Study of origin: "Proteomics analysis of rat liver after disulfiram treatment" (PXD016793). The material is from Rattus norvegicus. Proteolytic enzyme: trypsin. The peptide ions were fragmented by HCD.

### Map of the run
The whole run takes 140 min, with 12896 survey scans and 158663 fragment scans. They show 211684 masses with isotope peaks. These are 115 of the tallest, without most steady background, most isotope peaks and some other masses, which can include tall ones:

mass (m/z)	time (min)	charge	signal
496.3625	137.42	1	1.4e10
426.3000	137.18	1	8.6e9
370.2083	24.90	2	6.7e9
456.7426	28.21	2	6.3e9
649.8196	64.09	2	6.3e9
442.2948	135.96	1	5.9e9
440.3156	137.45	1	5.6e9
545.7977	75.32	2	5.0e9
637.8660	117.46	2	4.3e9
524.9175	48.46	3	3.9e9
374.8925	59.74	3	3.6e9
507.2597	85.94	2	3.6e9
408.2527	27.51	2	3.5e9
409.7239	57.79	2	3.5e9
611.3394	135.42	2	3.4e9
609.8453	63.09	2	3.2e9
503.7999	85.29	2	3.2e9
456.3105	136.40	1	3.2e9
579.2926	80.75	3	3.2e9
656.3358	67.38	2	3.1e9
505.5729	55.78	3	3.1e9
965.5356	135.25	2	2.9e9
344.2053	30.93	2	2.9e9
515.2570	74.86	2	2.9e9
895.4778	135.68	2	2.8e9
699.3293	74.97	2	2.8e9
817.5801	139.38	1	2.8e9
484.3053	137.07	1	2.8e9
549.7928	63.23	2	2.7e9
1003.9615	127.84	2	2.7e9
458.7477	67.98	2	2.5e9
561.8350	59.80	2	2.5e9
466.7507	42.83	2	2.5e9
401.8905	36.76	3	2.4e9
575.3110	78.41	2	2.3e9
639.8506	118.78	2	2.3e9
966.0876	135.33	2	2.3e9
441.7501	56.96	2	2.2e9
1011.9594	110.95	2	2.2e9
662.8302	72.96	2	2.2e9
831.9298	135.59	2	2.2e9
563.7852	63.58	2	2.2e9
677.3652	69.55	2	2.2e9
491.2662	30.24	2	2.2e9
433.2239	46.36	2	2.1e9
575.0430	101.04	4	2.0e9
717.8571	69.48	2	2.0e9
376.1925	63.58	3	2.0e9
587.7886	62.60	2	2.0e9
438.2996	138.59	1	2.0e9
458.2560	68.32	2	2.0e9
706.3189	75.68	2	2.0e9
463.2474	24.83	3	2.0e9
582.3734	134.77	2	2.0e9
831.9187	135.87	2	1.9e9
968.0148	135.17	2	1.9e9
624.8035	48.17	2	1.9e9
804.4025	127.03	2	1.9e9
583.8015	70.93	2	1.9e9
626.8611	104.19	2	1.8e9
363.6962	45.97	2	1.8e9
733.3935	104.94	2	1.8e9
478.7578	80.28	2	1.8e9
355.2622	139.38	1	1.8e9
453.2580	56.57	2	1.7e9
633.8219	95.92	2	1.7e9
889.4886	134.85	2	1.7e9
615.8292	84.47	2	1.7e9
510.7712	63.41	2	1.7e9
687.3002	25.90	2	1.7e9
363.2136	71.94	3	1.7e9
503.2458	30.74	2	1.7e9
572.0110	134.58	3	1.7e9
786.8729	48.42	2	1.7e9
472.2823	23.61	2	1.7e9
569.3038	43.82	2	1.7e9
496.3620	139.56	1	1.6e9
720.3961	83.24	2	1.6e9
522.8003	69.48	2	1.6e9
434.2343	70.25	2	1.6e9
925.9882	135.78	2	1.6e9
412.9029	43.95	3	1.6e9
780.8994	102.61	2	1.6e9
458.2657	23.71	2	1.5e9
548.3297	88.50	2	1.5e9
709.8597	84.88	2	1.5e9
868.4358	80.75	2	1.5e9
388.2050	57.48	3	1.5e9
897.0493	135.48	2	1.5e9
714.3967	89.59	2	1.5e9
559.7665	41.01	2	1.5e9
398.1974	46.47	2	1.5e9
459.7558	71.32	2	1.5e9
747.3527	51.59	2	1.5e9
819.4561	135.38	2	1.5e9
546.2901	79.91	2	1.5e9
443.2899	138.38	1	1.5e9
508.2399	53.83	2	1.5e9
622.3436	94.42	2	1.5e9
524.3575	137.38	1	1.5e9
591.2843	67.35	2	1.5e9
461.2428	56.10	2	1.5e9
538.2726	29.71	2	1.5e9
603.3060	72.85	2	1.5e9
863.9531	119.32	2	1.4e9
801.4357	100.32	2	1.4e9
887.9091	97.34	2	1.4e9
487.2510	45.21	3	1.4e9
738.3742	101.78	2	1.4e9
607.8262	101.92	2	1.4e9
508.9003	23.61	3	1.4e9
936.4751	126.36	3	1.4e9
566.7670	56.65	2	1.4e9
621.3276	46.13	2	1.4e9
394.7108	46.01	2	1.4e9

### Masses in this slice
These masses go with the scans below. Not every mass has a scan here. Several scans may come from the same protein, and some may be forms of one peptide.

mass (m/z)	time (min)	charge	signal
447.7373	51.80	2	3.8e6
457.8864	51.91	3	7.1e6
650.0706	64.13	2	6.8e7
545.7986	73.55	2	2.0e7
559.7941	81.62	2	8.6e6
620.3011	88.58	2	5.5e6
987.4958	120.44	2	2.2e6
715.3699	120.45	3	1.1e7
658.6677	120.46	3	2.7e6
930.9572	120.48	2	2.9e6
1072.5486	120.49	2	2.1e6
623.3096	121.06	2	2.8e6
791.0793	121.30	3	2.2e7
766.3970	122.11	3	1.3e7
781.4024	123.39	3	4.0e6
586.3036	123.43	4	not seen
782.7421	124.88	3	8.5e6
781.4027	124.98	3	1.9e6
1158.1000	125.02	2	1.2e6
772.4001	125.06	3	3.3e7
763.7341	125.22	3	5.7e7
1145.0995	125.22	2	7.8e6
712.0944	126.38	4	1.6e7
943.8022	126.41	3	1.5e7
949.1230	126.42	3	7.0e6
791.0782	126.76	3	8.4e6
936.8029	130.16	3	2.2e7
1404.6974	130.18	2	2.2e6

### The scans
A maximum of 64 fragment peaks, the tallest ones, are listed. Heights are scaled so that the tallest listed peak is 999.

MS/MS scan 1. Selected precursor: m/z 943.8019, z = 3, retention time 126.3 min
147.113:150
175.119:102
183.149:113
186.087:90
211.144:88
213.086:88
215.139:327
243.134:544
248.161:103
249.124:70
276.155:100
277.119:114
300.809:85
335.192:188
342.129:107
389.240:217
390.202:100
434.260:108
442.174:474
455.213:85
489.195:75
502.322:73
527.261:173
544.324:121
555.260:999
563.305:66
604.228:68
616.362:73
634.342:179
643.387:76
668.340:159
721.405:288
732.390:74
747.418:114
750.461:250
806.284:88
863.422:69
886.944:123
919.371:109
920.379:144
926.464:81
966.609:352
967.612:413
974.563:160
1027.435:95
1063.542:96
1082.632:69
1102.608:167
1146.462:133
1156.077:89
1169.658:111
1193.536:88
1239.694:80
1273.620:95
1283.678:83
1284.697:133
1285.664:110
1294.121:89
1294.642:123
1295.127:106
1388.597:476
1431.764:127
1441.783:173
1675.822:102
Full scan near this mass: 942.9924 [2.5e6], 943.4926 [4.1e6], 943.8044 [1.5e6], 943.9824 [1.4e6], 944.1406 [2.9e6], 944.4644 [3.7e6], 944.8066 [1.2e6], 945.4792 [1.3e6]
Fragment matches:
mz,ion
147.113,y1
248.161,y2
335.192,y3
434.260,y4
563.305,y5
634.342,y6
747.418,y7
974.563,y9
1102.608,y10
1441.783,y13
721.405,y13++
1063.542,y19++
1156.077,y21++
1294.121,y23++
243.134,b2
390.202,b3
1027.435,b9
1388.597,b12
215.139,a2
Best match: IEFEGQSVDFVDPNKQNLIAEVSTK, carrying a sodium ion in place of a proton (+21.982 Da) at an undetermined site
Confidence: probable, 90%
Runners-up: -
From: Carbamoyl-phosphate synthase [ammonia], mitochondrial (Cps1, P07756)

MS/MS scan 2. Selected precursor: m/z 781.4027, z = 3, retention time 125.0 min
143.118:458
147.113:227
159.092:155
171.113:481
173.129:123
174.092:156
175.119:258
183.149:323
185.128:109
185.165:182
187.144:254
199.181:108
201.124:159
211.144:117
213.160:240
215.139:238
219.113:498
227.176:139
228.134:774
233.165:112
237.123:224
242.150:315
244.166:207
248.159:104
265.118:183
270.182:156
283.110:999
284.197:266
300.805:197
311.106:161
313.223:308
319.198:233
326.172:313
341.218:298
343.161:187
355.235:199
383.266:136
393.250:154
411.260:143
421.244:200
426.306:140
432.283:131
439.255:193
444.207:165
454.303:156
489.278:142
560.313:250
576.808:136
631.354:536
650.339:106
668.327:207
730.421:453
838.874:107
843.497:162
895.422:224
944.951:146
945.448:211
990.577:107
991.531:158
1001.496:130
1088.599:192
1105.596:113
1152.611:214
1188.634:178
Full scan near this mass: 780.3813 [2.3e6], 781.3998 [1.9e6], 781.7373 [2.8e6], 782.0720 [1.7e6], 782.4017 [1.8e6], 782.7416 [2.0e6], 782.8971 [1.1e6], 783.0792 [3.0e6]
Fragment matches:
mz,ion
147.113,y1
248.159,y2
319.198,y3
432.283,y4
838.874,y13++
895.422,y14++
944.951,y15++
1001.496,y16++
171.113,b2
228.134,b3
341.218,b4
454.303,b5
143.118,a2
313.223,a4
426.306,a5
242.150,int. AGL
284.197,int. GLL
355.235,int. AGLL
383.266,int. GLLV
159.092,W immonium
945.448,y15++ isotope
Best match: VAGLLVLNYS(+27.99)HDYNHWLATK
Confidence: favoured, 75%
Runners-up: -
From: Carbamoyl-phosphate synthase [ammonia], mitochondrial (Cps1, P07756), if the peptide is right

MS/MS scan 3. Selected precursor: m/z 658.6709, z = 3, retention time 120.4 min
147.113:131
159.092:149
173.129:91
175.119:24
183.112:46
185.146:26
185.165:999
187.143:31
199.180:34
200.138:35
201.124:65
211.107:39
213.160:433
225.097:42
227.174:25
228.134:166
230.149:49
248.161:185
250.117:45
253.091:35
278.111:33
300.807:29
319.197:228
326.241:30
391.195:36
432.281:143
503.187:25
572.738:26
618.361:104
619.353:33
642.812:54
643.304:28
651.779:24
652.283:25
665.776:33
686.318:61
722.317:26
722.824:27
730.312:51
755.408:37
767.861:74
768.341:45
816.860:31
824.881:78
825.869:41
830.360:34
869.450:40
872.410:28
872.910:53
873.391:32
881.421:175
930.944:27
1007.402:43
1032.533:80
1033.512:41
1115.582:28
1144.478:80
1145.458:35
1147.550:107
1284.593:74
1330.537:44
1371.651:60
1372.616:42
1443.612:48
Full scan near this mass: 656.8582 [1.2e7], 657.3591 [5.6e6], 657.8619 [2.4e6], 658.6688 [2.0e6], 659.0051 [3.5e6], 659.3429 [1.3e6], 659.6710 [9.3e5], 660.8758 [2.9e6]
Fragment matches:
mz,ion
147.113,y1
248.161,y2
319.197,y3
432.281,y4
618.361,y5
755.408,y6
869.450,y7
1032.533,y8
1147.550,y9
1284.593,y10
642.812,y10++
1371.651,y11
686.318,y11++
767.861,y12++
824.881,y13++
881.421,y14++
930.944,y15++
213.160,b2
326.241,b3
230.149,y2-H2O
872.410,y14-H2O++
872.910,y14-NH3++
185.165,a2
200.138,int. LN-CO
225.097,int. SH
228.134,int. LN
250.117,int. NY-CO
253.091,int. HD
278.111,int. NY
391.195,int. LNY
503.187,int. YSHD
159.092,W immonium
Best match: LVLNYSHDYNHWLATK
Confidence: secure, 99%
Runners-up: -
From: Carbamoyl-phosphate synthase [ammonia], mitochondrial (Cps1, P07756)

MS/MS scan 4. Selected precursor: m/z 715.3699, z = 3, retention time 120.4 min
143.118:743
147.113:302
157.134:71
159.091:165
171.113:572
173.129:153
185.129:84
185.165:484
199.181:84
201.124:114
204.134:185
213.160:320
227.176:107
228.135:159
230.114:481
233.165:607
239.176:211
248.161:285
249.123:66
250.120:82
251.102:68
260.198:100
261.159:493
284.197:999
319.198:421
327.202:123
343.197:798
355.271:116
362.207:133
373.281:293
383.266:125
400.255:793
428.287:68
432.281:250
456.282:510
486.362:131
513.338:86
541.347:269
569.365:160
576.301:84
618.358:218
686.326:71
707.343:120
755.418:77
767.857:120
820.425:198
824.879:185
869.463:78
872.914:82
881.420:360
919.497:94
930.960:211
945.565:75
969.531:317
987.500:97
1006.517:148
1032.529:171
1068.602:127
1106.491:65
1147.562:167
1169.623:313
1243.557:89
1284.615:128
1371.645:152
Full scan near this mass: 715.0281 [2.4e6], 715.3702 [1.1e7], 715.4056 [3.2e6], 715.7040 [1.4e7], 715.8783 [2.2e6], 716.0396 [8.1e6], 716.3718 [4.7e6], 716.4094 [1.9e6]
Relative to scan 3, this peptide measures about 170.10 Da heavier. Recurring here: that scan's y9, y10, y11, y11++, y12++, y13++, y14++ and y15++. Moved by the same mass: that scan's b2 to 383.266 (b4 here).
Fragment matches:
mz,ion
147.113,y1
248.161,y2
319.198,y3
432.281,y4
618.358,y5
755.418,y6
869.463,y7
1032.529,y8
1147.562,y9
1284.615,y10
1371.645,y11
686.326,y11++
767.857,y12++
824.879,y13++
881.420,y14++
930.960,y15++
987.500,y16++
171.113,b2
284.197,b3
383.266,b4
872.914,y14-NH3++
143.118,a2
355.271,a4
327.202,int. VLN
159.091,W immonium
Best match: GLLVLNYSHDYNHWLATK
Confidence: secure, 99%
Runners-up: -
From: Carbamoyl-phosphate synthase [ammonia], mitochondrial (Cps1, P07756)

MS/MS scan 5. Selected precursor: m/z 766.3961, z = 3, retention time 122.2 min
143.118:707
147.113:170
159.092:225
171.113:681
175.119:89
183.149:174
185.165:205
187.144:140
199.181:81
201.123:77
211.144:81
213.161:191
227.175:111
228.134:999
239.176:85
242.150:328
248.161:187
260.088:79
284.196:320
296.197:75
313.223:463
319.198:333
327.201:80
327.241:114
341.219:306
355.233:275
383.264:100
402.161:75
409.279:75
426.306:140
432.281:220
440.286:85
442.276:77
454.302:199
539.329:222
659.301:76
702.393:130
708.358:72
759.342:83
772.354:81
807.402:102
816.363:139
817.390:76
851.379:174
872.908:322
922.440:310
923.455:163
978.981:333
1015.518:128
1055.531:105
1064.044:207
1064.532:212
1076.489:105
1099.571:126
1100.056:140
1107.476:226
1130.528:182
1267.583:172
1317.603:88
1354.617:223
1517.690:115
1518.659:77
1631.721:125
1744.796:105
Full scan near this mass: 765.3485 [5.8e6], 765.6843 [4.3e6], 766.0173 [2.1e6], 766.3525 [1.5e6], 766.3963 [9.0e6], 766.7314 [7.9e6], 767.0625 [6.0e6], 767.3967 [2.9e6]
Compared with scan 4, this peptide measures about 153.08 Da heavier. Shared peaks include scan 4's y1, y2, y3 and y4. Shifted by that mass, divided by the ion's charge: scan 4's y16++ to 1064.044 (y18++ here).
Fragment matches:
mz,ion
147.113,y1
248.161,y2
319.198,y3
432.281,y4
1130.528,y9
1267.583,y10
1354.617,y11
1517.690,y12
759.342,y12++
1631.721,y13
816.363,y13++
1744.796,y14
872.908,y14++
922.440,y15++
978.981,y16++
1064.044,y18++
171.113,b2
228.134,b3
341.219,b4
454.302,b5
1055.531,y18-NH3++
143.118,a2
313.223,a4
426.306,a5
185.165,int. LV-CO
199.181,int. LL-CO
213.161,int. LV
227.175,int. LL
242.150,int. AGL
284.196,int. GLL
327.201,int. VLN
355.233,int. AGLL
383.264,int. GLLV
440.286,int. LVLN
159.092,W immonium
Best match: VAGLLVLNYSHDYN(-17.03)HWLATK
Confidence: favoured, 70%
Runners-up: -
From: Carbamoyl-phosphate synthase [ammonia], mitochondrial (Cps1, P07756), if the peptide is right

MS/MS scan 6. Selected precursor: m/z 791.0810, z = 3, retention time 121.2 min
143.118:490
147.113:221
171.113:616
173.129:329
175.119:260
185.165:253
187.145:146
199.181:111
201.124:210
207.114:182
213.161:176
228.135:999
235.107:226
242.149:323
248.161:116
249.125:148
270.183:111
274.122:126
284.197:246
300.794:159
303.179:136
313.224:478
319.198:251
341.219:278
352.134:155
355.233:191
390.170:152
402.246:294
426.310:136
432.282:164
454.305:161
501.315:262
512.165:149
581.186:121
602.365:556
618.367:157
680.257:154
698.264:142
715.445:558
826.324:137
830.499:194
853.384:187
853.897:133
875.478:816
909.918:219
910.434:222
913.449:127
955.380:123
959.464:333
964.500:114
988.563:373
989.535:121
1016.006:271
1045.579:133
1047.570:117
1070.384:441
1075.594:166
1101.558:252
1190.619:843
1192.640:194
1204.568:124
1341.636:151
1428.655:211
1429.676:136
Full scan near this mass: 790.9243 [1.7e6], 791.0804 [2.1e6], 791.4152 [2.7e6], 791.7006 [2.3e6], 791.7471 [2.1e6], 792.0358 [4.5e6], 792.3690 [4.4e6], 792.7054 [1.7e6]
Against scan 4, the neutral mass is about 227.13 Da heavier. The peaks in common include scan 4's y1, y2, y3, y4 and y5.
Fragment matches:
mz,ion
147.113,y1
248.161,y2
319.198,y3
432.282,y4
618.367,y5
1204.568,y9
1341.636,y10
1428.655,y11
853.384,y13++
959.464,y15++
1016.006,y16++
171.113,b2
228.135,b3
341.219,b4
454.305,b5
143.118,a2
313.224,a4
426.310,a5
242.149,int. AGL
284.197,int. GLL
355.233,int. AGLL
Best match: VAGLLVLNYSHDYNH(+57.02)WLATK
Confidence: favoured, 65%
Runners-up: -
From: Carbamoyl-phosphate synthase [ammonia], mitochondrial (Cps1, P07756), if the peptide is right

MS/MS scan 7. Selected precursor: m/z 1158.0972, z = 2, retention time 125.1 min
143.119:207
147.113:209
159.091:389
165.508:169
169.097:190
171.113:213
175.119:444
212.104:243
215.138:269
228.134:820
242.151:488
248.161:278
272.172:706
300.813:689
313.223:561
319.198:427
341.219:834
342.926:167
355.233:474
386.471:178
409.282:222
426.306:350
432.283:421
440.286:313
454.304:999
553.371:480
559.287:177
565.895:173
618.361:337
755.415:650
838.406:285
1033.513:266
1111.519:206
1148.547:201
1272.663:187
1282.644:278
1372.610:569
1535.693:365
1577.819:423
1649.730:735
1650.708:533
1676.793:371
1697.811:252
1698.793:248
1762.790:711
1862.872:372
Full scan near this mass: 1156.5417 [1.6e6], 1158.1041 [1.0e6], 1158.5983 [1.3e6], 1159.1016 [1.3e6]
Compared with scan 4, this peptide measures about 171.09 Da heavier. Recurring here: that scan's y1, y2, y3, y4, y5 and y6.
Fragment matches:
mz,ion
147.113,y1
248.161,y2
319.198,y3
432.283,y4
618.361,y5
755.415,y6
1033.513,y8
1148.547,y9
1372.610,y11
1535.693,y12
1649.730,y13
1762.790,y14
171.113,b2
228.134,b3
341.219,b4
454.304,b5
553.371,b6
1697.811,b15
143.119,a2
313.223,a4
426.306,a5
242.151,int. AGL
355.233,int. AGLL
440.286,int. LVLN
159.091,W immonium
Best match: VAGLLVLNYSHDYN(+0.98)HWLATK
Confidence: secure, 98%
Runners-up: -
From: Carbamoyl-phosphate synthase [ammonia], mitochondrial (Cps1, P07756)

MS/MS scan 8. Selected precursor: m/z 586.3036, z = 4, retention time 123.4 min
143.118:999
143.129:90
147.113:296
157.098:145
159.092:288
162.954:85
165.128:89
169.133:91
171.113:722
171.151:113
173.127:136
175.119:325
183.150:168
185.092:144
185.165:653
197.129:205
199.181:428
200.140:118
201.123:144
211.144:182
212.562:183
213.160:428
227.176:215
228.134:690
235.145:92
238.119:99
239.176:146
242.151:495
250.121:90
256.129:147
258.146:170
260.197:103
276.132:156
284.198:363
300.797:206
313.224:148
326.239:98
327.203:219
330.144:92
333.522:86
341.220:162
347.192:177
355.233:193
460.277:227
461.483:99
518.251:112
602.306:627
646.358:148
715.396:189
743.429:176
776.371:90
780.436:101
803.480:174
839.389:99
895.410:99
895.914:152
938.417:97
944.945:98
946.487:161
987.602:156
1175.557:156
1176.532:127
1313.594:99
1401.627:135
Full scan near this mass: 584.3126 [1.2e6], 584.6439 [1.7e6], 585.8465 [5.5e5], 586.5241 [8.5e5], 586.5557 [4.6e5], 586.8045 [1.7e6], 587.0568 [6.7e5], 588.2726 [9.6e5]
Against scan 7, this peptide measures about 27.01 Da heavier. Recurring here: that scan's b2, b3, b4 and y1. Moved by the same mass: scan 7's y9 to 1175.557.
Fragment matches:
mz,ion
147.113,y1
347.192,y3
460.277,y4
646.358,y5
1175.557,y9
895.410,y14++
944.945,y15++
171.113,b2
228.134,b3
341.220,b4
258.146,y2-H2O
143.118,a2
200.140,a3
313.224,a4
242.151,int. AGL
284.198,int. GLL
327.203,int. VLN
355.233,int. AGLL
159.092,W immonium
895.914,y14++ isotope
Best match: VAGLLVLNYSHDYNHWLAT(+27.99)K
Confidence: probable, 90%
Runners-up: -
From: Carbamoyl-phosphate synthase [ammonia], mitochondrial (Cps1, P07756)

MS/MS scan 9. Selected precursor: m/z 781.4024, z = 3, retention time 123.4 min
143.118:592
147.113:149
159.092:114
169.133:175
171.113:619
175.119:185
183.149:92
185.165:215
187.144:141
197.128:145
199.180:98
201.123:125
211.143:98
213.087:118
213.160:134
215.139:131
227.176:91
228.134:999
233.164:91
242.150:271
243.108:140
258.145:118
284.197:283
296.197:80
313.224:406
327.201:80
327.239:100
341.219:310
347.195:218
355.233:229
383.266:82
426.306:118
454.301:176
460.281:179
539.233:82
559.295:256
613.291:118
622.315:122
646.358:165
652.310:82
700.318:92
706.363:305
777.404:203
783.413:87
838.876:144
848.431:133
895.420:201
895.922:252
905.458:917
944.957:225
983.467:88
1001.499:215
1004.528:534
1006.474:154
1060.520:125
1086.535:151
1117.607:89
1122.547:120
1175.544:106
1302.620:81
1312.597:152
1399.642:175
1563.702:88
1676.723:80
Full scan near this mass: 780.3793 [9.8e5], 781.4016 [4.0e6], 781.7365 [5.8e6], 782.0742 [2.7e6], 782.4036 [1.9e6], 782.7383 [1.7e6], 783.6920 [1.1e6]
Same neutral mass as scan 8, in a different charge state and at about the same time. Recurring here: that scan's b4, y1, y3, y4, y5, y9, y14++ and y15++.
Fragment matches:
mz,ion
147.113,y1
347.195,y3
460.281,y4
646.358,y5
783.413,y6
1060.520,y8
1175.544,y9
1312.597,y10
1399.642,y11
700.318,y11++
1676.723,y13
838.876,y13++
895.420,y14++
944.957,y15++
1001.499,y16++
1086.535,y18++
171.113,b2
228.134,b3
341.219,b4
454.301,b5
258.145,y2-H2O
143.118,a2
313.224,a4
426.306,a5
185.165,int. LV-CO
199.180,int. LL-CO
213.160,int. LV
227.176,int. LL
242.150,int. AGL
284.197,int. GLL
327.201,int. VLN
355.233,int. AGLL
383.266,int. GLLV
159.092,W immonium
895.922,y14++ isotope
Best match: VAGLLVLNYSHDYNHWLAT(+27.99)K
Confidence: probable, 90%
Runners-up: -
From: Carbamoyl-phosphate synthase [ammonia], mitochondrial (Cps1, P07756)

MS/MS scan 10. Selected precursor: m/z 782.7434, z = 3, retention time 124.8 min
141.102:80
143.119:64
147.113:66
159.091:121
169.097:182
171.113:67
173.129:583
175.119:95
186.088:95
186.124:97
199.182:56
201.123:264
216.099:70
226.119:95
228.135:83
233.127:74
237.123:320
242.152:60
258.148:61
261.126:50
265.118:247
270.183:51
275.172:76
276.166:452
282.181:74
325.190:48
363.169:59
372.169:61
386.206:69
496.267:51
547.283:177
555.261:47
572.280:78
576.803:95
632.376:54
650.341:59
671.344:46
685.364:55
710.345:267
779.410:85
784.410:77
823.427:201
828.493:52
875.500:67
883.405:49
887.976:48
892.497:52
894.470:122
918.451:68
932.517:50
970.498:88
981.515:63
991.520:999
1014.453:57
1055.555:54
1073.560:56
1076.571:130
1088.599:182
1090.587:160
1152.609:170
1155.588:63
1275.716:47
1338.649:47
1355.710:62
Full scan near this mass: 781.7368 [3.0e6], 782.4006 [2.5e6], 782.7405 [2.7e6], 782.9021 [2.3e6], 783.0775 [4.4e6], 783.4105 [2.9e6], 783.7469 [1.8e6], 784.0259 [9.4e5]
Fragment matches:
mz,ion
175.119,y1
276.166,y2
547.283,y5
710.345,y6
823.427,y7
894.470,y8
991.520,y9
496.267,y9++
1090.587,y10
1275.716,y11
887.976,y15++
1073.560,y18++
201.123,b2
258.148,b3
386.206,b4
572.280,b5
685.364,b6
1355.710,b11
237.123,y4-NH3++
555.261,b5-NH3
1338.649,b11-NH3
173.129,a2
141.102,int. PA-CO
143.119,int. LG-CO
169.097,int. PA
171.113,int. LG
186.088,int. GQ
242.152,int. LQ
282.181,int. PAI
372.169,int. GQW
159.091,W immonium
Best match: SLGQWLQEEK(+57.02)VPAIYGVDTR
Confidence: favoured, 80%
Runners-up: -
From: Carbamoyl-phosphate synthase [ammonia], mitochondrial (Cps1, P07756), if the peptide is right

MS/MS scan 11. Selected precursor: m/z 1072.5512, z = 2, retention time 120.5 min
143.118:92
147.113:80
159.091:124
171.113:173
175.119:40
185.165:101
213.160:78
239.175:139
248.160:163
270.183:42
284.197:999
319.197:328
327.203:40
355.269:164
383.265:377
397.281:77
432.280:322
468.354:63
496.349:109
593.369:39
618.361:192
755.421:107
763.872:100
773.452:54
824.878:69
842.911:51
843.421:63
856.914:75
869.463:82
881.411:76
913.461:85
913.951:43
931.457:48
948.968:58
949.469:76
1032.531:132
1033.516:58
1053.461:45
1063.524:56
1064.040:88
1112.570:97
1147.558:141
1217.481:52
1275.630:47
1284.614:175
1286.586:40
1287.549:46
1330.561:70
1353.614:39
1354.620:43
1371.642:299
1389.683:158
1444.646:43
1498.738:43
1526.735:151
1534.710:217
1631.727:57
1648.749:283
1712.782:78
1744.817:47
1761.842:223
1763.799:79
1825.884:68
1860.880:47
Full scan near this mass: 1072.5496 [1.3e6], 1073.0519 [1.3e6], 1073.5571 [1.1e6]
The same neutral mass as scan 4, in a different charge state and at about the same time. Shared peaks include that scan's y6, y7, y8, y9, y10, y11, y13++ and y14++.
Fragment matches:
mz,ion
147.113,y1
248.160,y2
319.197,y3
432.280,y4
618.361,y5
755.421,y6
869.463,y7
1032.531,y8
1147.558,y9
1284.614,y10
1371.642,y11
1534.710,y12
1648.749,y13
824.878,y13++
1761.842,y14
881.411,y14++
1860.880,y15
171.113,b2
284.197,b3
383.265,b4
496.349,b5
773.452,b7
1112.570,b10
1275.630,b11
1389.683,b12
1526.735,b13
763.872,b13++
856.914,b14++
1825.884,b15
913.461,b15++
948.968,b16++
1353.614,y11-H2O
1354.620,y11-NH3
1631.727,y13-NH3
1744.817,y14-NH3
593.369,b6-NH3
143.118,a2
355.269,a4
468.354,a5
1498.738,a13
1064.040,precursor-NH3++
185.165,int. LV-CO
213.160,int. LV
327.203,int. VLN
159.091,W immonium
949.469,b16++ isotope
Best match: GLLVLNYSHDYNHWLATK
Confidence: secure, 99%
Runners-up: -
From: Carbamoyl-phosphate synthase [ammonia], mitochondrial (Cps1, P07756)

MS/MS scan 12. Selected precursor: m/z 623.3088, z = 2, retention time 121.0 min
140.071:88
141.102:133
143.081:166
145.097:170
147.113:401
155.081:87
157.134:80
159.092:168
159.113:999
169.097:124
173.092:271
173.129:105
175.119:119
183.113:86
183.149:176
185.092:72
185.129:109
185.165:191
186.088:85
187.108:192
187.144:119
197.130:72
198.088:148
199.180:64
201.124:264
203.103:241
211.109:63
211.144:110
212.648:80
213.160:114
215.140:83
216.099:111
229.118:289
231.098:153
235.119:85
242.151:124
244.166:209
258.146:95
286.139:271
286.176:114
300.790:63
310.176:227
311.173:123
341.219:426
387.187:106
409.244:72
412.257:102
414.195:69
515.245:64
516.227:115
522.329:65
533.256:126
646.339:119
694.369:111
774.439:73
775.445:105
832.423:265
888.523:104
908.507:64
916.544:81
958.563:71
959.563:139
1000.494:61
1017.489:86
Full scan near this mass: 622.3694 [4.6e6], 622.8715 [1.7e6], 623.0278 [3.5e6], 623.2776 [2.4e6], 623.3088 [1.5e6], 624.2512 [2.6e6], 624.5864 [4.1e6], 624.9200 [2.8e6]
Fragment matches:
mz,ion
147.113,y1
533.256,y4
646.339,y5
832.423,y6
229.118,b2
286.139,b3
414.195,b4
387.187,y3-H2O
515.245,y4-H2O
516.227,y4-NH3
211.109,b2-H2O
201.124,a2
258.146,a3
159.092,W immonium
Best match: (+27.99)-SLGQWLQEEK
Confidence: favoured, 70%
Runners-up: S(+27.99)LGQWLQEEK - outside chance, 20%
Same sequence; the site is what is uncertain.
From: Carbamoyl-phosphate synthase [ammonia], mitochondrial (Cps1, P07756)

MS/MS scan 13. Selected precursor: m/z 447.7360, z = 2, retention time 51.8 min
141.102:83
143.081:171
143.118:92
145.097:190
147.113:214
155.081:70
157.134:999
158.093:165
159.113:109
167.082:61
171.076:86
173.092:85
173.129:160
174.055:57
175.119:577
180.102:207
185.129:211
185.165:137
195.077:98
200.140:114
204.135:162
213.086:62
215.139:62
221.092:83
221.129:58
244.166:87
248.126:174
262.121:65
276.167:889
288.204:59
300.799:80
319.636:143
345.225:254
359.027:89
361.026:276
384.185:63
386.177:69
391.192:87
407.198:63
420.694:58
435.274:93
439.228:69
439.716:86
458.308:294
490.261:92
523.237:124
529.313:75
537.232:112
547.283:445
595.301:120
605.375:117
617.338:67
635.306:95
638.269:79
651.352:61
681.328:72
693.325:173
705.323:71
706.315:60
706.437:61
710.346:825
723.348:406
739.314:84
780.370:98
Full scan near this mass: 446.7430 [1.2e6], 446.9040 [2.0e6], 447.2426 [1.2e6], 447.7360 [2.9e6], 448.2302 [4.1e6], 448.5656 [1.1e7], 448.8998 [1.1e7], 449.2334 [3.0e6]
Fragment matches:
mz,ion
175.119,y1
276.167,y2
391.192,y3
490.261,y4
547.283,y5
710.346,y6
185.129,b2
158.093,y1-NH3
693.325,y6-NH3
157.134,a2
439.228,precursor-NH3++
221.092,int. YG
Best match: AIYGVDTR
Confidence: secure, 99%
Runners-up: -
From: Carbamoyl-phosphate synthase [ammonia], mitochondrial (Cps1, P07756)

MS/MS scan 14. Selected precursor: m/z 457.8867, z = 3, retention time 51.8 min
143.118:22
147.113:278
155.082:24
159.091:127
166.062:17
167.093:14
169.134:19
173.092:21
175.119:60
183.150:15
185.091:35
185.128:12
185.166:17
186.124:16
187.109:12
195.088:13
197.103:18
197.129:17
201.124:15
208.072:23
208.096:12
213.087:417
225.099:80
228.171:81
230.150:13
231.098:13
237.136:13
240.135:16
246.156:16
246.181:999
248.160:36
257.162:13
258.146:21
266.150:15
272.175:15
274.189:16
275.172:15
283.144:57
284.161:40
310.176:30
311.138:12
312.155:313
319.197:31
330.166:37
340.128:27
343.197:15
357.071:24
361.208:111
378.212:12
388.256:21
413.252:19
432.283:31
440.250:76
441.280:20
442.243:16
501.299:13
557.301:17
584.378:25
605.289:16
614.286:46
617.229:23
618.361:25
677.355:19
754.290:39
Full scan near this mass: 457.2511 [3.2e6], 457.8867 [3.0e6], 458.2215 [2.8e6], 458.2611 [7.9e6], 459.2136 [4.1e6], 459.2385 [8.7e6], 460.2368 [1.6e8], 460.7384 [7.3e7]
Relative to scan 3, this peptide measures about 602.35 Da lighter. The peaks in common include that scan's y1, y2, y3, y4 and y5.
Fragment matches:
mz,ion
147.113,y1
248.160,y2
319.197,y3
432.283,y4
618.361,y5
378.212,y6++
225.099,b2
340.128,b3
617.229,b5
754.290,b6
230.150,y2-H2O
197.103,a2
159.091,W immonium
Best match: SHDYNHWLATK
Confidence: secure, 99%
Runners-up: -
From: Carbamoyl-phosphate synthase [ammonia], mitochondrial (Cps1, P07756)

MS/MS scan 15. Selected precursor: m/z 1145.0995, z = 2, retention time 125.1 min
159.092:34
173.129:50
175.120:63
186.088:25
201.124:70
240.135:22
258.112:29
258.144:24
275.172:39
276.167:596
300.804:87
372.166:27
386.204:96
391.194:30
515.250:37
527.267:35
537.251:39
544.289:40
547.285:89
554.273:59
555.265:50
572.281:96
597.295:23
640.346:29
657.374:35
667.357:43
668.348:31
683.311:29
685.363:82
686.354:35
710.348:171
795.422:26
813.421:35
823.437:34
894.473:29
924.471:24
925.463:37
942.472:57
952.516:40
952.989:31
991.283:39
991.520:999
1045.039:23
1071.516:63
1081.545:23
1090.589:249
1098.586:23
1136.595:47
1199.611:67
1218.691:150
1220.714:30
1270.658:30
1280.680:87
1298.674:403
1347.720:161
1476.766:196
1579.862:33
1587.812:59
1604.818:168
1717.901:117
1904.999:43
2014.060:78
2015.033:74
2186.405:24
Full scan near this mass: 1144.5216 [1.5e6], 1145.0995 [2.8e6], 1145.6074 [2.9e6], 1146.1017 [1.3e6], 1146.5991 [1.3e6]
Compared with scan 13, this peptide measures about 1394.73 Da heavier. Shared peaks include that scan's y1, y2, y3, y5 and y6. Shifted by that mass: that scan's b2 to 1579.862 (b14 here).
Fragment matches:
mz,ion
175.120,y1
276.167,y2
391.194,y3
547.285,y5
710.348,y6
823.437,y7
894.473,y8
991.520,y9
1090.589,y10
1218.691,y11
1347.720,y12
1476.766,y13
1604.818,y14
1717.901,y15
952.516,y16++
1045.039,y18++
201.124,b2
258.144,b3
386.204,b4
572.281,b5
685.363,b6
813.421,b7
942.472,b8
1071.516,b9
1199.611,b10
1298.674,b11
1579.862,b14
2014.060,b18
1587.812,y14-NH3
2015.033,y17-NH3
240.135,b3-H2O
554.273,b5-H2O
555.265,b5-NH3
667.357,b6-H2O
668.348,b6-NH3
795.422,b7-H2O
924.471,b8-H2O
1280.680,b11-H2O
173.129,a2
544.289,a5
657.374,a6
1136.595,precursor-NH3++
186.088,int. GQ
372.166,int. GQW
515.250,int. QEEK
159.092,W immonium
Best match: SLGQWLQEEKVPAIYGVDTR
Confidence: secure, 99%
Runners-up: -
From: Carbamoyl-phosphate synthase [ammonia], mitochondrial (Cps1, P07756)

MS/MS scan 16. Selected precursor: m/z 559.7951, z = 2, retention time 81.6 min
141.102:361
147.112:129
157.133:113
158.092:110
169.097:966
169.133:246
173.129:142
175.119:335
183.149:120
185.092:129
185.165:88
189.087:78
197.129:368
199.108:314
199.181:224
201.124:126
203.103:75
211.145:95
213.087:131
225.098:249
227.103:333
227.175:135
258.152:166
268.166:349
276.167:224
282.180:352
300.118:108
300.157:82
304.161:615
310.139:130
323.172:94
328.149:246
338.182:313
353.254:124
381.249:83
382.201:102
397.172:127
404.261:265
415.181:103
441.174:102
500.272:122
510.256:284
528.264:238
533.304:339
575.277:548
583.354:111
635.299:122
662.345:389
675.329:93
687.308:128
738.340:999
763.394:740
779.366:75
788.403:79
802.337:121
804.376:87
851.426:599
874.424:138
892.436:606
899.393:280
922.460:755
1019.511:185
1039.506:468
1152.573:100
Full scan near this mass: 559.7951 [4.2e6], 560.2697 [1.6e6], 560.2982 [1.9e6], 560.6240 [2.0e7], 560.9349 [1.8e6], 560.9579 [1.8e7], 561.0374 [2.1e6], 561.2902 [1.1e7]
Fragment matches:
mz,ion
175.119,y1
304.161,y2
575.277,y5
738.340,y6
851.426,y7
922.460,y8
1019.511,y9
510.256,y9++
197.129,b2
268.166,b3
381.249,b4
158.092,y1-NH3
169.133,a2
353.254,a4
282.180,int. PAI
Best match: VPAIYGVDT(+27.99)R
Confidence: probable, 90%
Runners-up: -
From: Carbamoyl-phosphate synthase [ammonia], mitochondrial (Cps1, P07756)

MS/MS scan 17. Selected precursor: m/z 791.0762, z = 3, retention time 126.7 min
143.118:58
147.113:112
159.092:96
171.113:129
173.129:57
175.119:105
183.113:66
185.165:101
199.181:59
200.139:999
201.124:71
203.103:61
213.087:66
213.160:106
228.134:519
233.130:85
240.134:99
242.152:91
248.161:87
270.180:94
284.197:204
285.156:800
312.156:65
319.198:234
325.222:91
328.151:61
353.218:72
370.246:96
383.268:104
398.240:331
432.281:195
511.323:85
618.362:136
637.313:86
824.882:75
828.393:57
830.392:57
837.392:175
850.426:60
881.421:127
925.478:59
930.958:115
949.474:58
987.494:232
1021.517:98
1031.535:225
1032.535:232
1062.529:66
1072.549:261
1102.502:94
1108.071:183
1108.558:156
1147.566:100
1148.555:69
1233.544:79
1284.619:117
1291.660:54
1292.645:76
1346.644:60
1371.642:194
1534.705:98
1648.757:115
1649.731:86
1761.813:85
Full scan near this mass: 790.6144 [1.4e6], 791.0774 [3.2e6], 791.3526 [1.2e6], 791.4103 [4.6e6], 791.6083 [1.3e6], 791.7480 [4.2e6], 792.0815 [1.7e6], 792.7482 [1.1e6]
Relative to scan 7, the neutral mass is about 56.03 Da heavier. Shared peaks include that scan's y1, y2, y3, y4 and y5.
Fragment matches:
mz,ion
147.113,y1
248.161,y2
319.198,y3
432.281,y4
618.362,y5
1032.535,y8
1147.566,y9
1284.619,y10
1371.642,y11
1534.705,y12
1648.757,y13
824.882,y13++
1761.813,y14
881.421,y14++
930.958,y15++
987.494,y16++
1072.549,y18++
1108.071,y19++
228.134,b2
285.156,b3
398.240,b4
511.323,b5
1062.529,b18++
200.139,a2
370.246,a4
143.118,int. GL-CO
171.113,int. GL
185.165,int. LV-CO
213.160,int. LV
242.152,int. AGL
284.197,int. GLL
383.268,int. GLLV
159.092,W immonium
Best match: (+57.02)-VAGLLVLNYSHDYNHWLATK
Confidence: favoured, 80%
Runners-up: -
From: Carbamoyl-phosphate synthase [ammonia], mitochondrial (Cps1, P07756), if the peptide is right

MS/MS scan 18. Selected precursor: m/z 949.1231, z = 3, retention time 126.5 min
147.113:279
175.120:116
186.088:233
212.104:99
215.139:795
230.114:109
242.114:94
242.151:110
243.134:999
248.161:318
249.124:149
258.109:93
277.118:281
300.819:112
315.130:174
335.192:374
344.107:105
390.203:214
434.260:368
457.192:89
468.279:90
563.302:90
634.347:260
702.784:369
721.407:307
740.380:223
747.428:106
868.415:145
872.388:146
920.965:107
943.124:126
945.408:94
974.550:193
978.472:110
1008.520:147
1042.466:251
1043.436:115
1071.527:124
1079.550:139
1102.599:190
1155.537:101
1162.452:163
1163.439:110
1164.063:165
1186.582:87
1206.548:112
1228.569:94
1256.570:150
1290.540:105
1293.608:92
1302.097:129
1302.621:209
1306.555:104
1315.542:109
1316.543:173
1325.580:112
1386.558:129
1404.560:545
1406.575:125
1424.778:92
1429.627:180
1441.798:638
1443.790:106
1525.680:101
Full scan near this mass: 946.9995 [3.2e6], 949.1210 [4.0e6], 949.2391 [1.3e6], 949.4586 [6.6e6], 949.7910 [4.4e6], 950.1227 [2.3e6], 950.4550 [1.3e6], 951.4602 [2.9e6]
Compared with scan 1, the neutral mass is about 15.96 Da heavier. The peaks in common include that scan's y4, y5, y6, y7, y9, y10, y13 and y13++. Moved by the same mass, divided by the ion's charge: that scan's b12 to 1404.560, y19++ to 1071.527, y21++ to 1164.063.
Fragment matches:
mz,ion
147.113,y1
248.161,y2
335.192,y3
434.260,y4
563.302,y5
634.347,y6
747.428,y7
974.550,y9
1102.599,y10
1441.798,y13
721.407,y13++
978.472,y17++
1071.527,y19++
1164.063,y21++
1228.569,y22++
868.415,y23+++
243.134,b2
390.203,b3
1404.560,b12
872.388,b15++
1206.548,b21++
1424.778,y13-NH3
1155.537,y21-NH3++
1293.608,y23-NH3++
1386.558,b12-H2O
215.139,a2
943.124,precursor-H2O+++
186.088,int. GQ
212.104,int. PN
249.124,int. EF-CO
277.118,int. EF
315.130,int. EGQ
Best match: IEFEGQSVDFVDPNKQNLIAEVSTK + a calcium ion in place of two protons (+37.947 Da) (site open)
Confidence: probable, 90%
Runners-up: -
From: Carbamoyl-phosphate synthase [ammonia], mitochondrial (Cps1, P07756)

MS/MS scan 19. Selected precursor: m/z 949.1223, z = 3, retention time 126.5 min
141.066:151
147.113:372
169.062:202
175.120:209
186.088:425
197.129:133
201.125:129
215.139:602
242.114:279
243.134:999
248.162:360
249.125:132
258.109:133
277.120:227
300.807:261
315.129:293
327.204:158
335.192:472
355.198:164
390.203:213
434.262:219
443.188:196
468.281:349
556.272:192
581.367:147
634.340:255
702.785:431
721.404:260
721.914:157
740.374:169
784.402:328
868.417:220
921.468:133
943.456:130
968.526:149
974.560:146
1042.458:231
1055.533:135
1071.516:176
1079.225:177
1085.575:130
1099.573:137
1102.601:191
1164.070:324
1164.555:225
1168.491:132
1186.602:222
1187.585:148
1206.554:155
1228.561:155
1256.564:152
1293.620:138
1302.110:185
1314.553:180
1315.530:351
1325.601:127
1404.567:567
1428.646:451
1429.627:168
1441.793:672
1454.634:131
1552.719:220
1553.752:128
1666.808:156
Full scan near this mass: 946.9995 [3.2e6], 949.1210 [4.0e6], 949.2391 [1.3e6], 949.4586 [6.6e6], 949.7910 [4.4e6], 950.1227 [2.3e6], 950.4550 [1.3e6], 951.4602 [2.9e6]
Same precursor as scan 18 and at about the same time. Recurring here: scan 18's y6, y9, y10, y13, y13++, y19++, y21++ and y23+++.
Fragment matches:
mz,ion
147.113,y1
248.162,y2
335.192,y3
434.262,y4
634.340,y6
974.560,y9
1102.601,y10
1441.793,y13
721.404,y13++
1071.516,y19++
1164.070,y21++
1302.110,y23++
868.417,y23+++
243.134,b2
390.203,b3
1404.567,b12
1206.554,b21++
1085.575,y10-NH3
1293.620,y23-NH3++
215.139,a2
943.456,precursor-NH3+++
186.088,int. GQ
249.125,int. EF-CO
277.120,int. EF
315.129,int. EGQ
Best match: IEFEGQSVDFVDPNKQNLIAEVSTK and a calcium ion in place of two protons (+37.947 Da), position not fixed by the fragments
Confidence: probable, 90%
Runners-up: -
From: Carbamoyl-phosphate synthase [ammonia], mitochondrial (Cps1, P07756)

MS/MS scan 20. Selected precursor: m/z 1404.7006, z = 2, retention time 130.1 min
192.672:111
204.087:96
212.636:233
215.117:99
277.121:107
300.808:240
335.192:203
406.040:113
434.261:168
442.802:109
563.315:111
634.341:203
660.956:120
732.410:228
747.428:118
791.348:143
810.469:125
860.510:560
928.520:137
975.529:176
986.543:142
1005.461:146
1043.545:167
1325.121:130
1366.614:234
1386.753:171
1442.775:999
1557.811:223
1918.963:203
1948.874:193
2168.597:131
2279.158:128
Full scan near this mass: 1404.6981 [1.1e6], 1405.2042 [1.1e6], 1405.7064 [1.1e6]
Compared with scan 1, this peptide measures about 21.00 Da lighter. Recurring here: scan 1's y3, y4, y6 and y7.
Fragment matches:
mz,ion
335.192,y3
434.261,y4
634.341,y6
747.428,y7
860.510,y8
975.529,y9
1442.775,y13
1557.811,y14
1918.963,y17
791.348,b7
1005.461,b9
1366.614,b12
1948.874,b17
Best match: IEFEGQSVDFVDPNKQN(+0.98)LIAEVSTK
Confidence: probable, 90%
Runners-up: -
From: Carbamoyl-phosphate synthase [ammonia], mitochondrial (Cps1, P07756)

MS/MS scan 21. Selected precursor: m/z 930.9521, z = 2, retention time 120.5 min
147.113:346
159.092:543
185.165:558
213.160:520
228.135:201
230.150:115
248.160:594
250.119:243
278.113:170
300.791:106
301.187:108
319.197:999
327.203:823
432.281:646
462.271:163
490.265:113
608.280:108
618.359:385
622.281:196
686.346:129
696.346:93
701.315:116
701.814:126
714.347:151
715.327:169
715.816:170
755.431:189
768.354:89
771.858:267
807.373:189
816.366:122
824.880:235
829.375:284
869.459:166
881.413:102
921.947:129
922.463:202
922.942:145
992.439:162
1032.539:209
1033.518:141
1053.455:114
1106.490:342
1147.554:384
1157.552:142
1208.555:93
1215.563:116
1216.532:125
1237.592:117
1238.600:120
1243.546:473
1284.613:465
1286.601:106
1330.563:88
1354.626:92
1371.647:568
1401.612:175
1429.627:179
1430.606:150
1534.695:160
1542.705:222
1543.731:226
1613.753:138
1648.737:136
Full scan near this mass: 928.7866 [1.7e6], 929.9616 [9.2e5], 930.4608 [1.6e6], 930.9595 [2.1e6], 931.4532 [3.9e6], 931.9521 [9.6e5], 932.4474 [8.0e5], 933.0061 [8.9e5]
Relative to scan 3, this peptide measures about 113.10 Da lighter. The two peak together, so the shorter may have broken off the longer in the ion source. The peaks in common include scan 3's y5, y7, y8, y9, y10, y11, y13++ and y14++.
Fragment matches:
mz,ion
147.113,y1
248.160,y2
319.197,y3
432.281,y4
618.359,y5
755.431,y6
869.459,y7
1032.539,y8
1147.554,y9
1284.613,y10
1371.647,y11
1534.695,y12
1648.737,y13
824.880,y13++
881.413,y14++
213.160,b2
327.203,b3
490.265,b4
714.347,b6
829.375,b7
992.439,b8
1106.490,b9
1243.546,b10
622.281,b10++
1429.627,b11
715.327,b11++
1542.705,b12
771.858,b12++
1613.753,b13
807.373,b13++
230.150,y2-H2O
301.187,y3-H2O
1354.626,y11-NH3
816.366,y13-NH3++
696.346,b6-H2O
185.165,a2
462.271,a4
921.947,precursor-H2O++
228.135,int. LN
250.119,int. NY-CO
278.113,int. NY
159.092,W immonium
Best match: VLNYSHDYNHWLATK
Confidence: secure, 99%
Runners-up: -
From: Carbamoyl-phosphate synthase [ammonia], mitochondrial (Cps1, P07756)

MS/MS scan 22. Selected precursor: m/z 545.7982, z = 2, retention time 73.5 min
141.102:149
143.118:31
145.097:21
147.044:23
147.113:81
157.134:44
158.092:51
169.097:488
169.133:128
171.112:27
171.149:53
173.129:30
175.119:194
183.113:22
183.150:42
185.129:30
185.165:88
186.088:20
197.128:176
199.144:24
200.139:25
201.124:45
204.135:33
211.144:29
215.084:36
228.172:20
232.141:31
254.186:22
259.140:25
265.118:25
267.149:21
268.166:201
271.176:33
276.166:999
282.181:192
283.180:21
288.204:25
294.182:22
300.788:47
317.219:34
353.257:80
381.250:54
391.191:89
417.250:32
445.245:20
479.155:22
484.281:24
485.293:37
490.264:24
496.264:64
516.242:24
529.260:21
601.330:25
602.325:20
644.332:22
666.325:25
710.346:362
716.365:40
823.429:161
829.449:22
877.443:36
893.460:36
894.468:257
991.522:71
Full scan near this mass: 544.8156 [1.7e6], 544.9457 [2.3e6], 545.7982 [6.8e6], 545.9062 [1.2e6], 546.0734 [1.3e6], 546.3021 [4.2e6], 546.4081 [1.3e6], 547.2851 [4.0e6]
Against scan 16, this peptide measures about 27.99 Da lighter. The peaks in common include scan 16's b2, b3, b4 and y1. Moved by the same mass: scan 16's y2 to 276.166, y6 to 710.346, y7 to 823.429, y8 to 894.468, y9 to 991.522.
Fragment matches:
mz,ion
175.119,y1
276.166,y2
391.191,y3
490.264,y4
710.346,y6
823.429,y7
894.468,y8
991.522,y9
496.264,y9++
197.128,b2
268.166,b3
381.250,b4
601.330,b6
158.092,y1-NH3
259.140,y2-NH3
877.443,y8-NH3
169.133,a2
353.257,a4
141.102,int. PA-CO
157.134,int. AI-CO
169.097,int. PA
185.129,int. AI
282.181,int. PAI
445.245,int. PAIY
Best match: VPAIYGVDTR
Confidence: secure, 99%
Runners-up: -
From: Carbamoyl-phosphate synthase [ammonia], mitochondrial (Cps1, P07756)

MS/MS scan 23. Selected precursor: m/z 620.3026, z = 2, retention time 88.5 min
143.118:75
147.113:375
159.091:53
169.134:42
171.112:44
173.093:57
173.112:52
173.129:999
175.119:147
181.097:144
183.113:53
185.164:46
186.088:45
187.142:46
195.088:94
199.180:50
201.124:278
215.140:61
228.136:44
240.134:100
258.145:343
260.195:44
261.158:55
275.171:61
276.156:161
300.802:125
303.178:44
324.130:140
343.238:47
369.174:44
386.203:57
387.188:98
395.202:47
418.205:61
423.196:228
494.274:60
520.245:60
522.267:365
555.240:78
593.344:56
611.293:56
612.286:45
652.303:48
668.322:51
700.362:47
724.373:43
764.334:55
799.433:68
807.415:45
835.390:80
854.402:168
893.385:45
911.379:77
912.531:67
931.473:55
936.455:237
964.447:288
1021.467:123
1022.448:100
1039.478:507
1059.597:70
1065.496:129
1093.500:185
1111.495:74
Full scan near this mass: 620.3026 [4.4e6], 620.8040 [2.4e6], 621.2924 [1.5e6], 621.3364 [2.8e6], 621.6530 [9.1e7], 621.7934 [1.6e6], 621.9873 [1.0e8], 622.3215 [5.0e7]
Against scan 15, this peptide measures about 1049.59 Da lighter. The peaks in common include scan 15's b2, b3 and b4. Shifted by that mass, divided by the ion's charge: that scan's b18 to 964.447 (b8 here), y15 to 668.322 (y5 here), y18++ to 520.245 (y8++ here).
Fragment matches:
mz,ion
147.113,y1
276.156,y2
555.240,y4
668.322,y5
854.402,y6
1039.478,y8
520.245,y8++
201.124,b2
258.145,b3
386.203,b4
964.447,b8
1093.500,b9
1021.467,y8-H2O
1022.448,y8-NH3
183.113,b2-H2O
240.134,b3-H2O
369.174,b4-NH3
173.129,a2
936.455,a8
1065.496,a9
611.293,precursor-H2O++
143.118,int. LG-CO
171.112,int. LG
186.088,int. GQ
159.091,W immonium
Best match: SLGQWLQEEK and a sodium ion in place of a proton (+21.982 Da), position not fixed by the fragments
Confidence: probable, 90%
Runners-up: -
From: Carbamoyl-phosphate synthase [ammonia], mitochondrial (Cps1, P07756)

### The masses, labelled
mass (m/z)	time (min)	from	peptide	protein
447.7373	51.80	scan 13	AIYGVDTR	Cps1
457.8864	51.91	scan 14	SHDYNHWLATK	Cps1
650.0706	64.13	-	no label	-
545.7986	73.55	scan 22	VPAIYGVDTR	Cps1
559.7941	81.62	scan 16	VPAIYGVDT(+27.99)R	Cps1
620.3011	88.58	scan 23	SLGQWLQEEK plus a sodium ion in place of a proton (+21.982 Da), site not determined	Cps1
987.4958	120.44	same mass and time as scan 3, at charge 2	LVLNYSHDYNHWLATK	Cps1
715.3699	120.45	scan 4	GLLVLNYSHDYNHWLATK	Cps1
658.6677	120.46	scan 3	LVLNYSHDYNHWLATK	Cps1
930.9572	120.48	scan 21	VLNYSHDYNHWLATK	Cps1
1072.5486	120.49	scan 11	GLLVLNYSHDYNHWLATK	Cps1
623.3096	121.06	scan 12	(+27.99)-SLGQWLQEEK (site uncertain)	Cps1
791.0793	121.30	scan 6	VAGLLVLNYSHDYNH(+57.02)WLATK (uncertain)	Cps1, if the peptide is right
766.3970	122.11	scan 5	VAGLLVLNYSHDYN(-17.03)HWLATK (uncertain)	Cps1, if the peptide is right
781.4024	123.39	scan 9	VAGLLVLNYSHDYNHWLAT(+27.99)K	Cps1
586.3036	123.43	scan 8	VAGLLVLNYSHDYNHWLAT(+27.99)K	Cps1
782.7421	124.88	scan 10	SLGQWLQEEK(+57.02)VPAIYGVDTR (uncertain)	Cps1, if the peptide is right
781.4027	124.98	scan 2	VAGLLVLNYS(+27.99)HDYNHWLATK (uncertain)	Cps1, if the peptide is right
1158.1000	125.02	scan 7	VAGLLVLNYSHDYN(+0.98)HWLATK	Cps1
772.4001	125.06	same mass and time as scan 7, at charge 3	VAGLLVLNYSHDYN(+0.98)HWLATK	Cps1
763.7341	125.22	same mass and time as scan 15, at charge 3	SLGQWLQEEKVPAIYGVDTR	Cps1
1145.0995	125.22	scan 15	SLGQWLQEEKVPAIYGVDTR	Cps1
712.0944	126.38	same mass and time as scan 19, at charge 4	IEFEGQSVDFVDPNKQNLIAEVSTK with a calcium ion in place of two protons (+37.947 Da) (unlocalised)	Cps1
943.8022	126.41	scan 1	IEFEGQSVDFVDPNKQNLIAEVSTK + a sodium ion in place of a proton (+21.982 Da) (site open)	Cps1
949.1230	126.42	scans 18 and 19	IEFEGQSVDFVDPNKQNLIAEVSTK plus a calcium ion in place of two protons (+37.947 Da), site not determined	Cps1
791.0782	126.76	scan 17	(+57.02)-VAGLLVLNYSHDYNHWLATK (uncertain)	Cps1, if the peptide is right
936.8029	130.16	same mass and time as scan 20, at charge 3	IEFEGQSVDFVDPNKQN(+0.98)LIAEVSTK	Cps1
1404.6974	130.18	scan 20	IEFEGQSVDFVDPNKQN(+0.98)LIAEVSTK	Cps1

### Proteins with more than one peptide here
- Scans 1, 3, 4, 7, 8, 9, 11, 12, 13, 14, 15, 16, 18, 19, 20, 21, 22 and 23: 10 peptides of Carbamoyl-phosphate synthase [ammonia], mitochondrial (Cps1, P07756). These scans cover residues 128-167 and 183-207 of its 1500 residues. Scans 2, 5, 6, 10 and 17 may belong here too.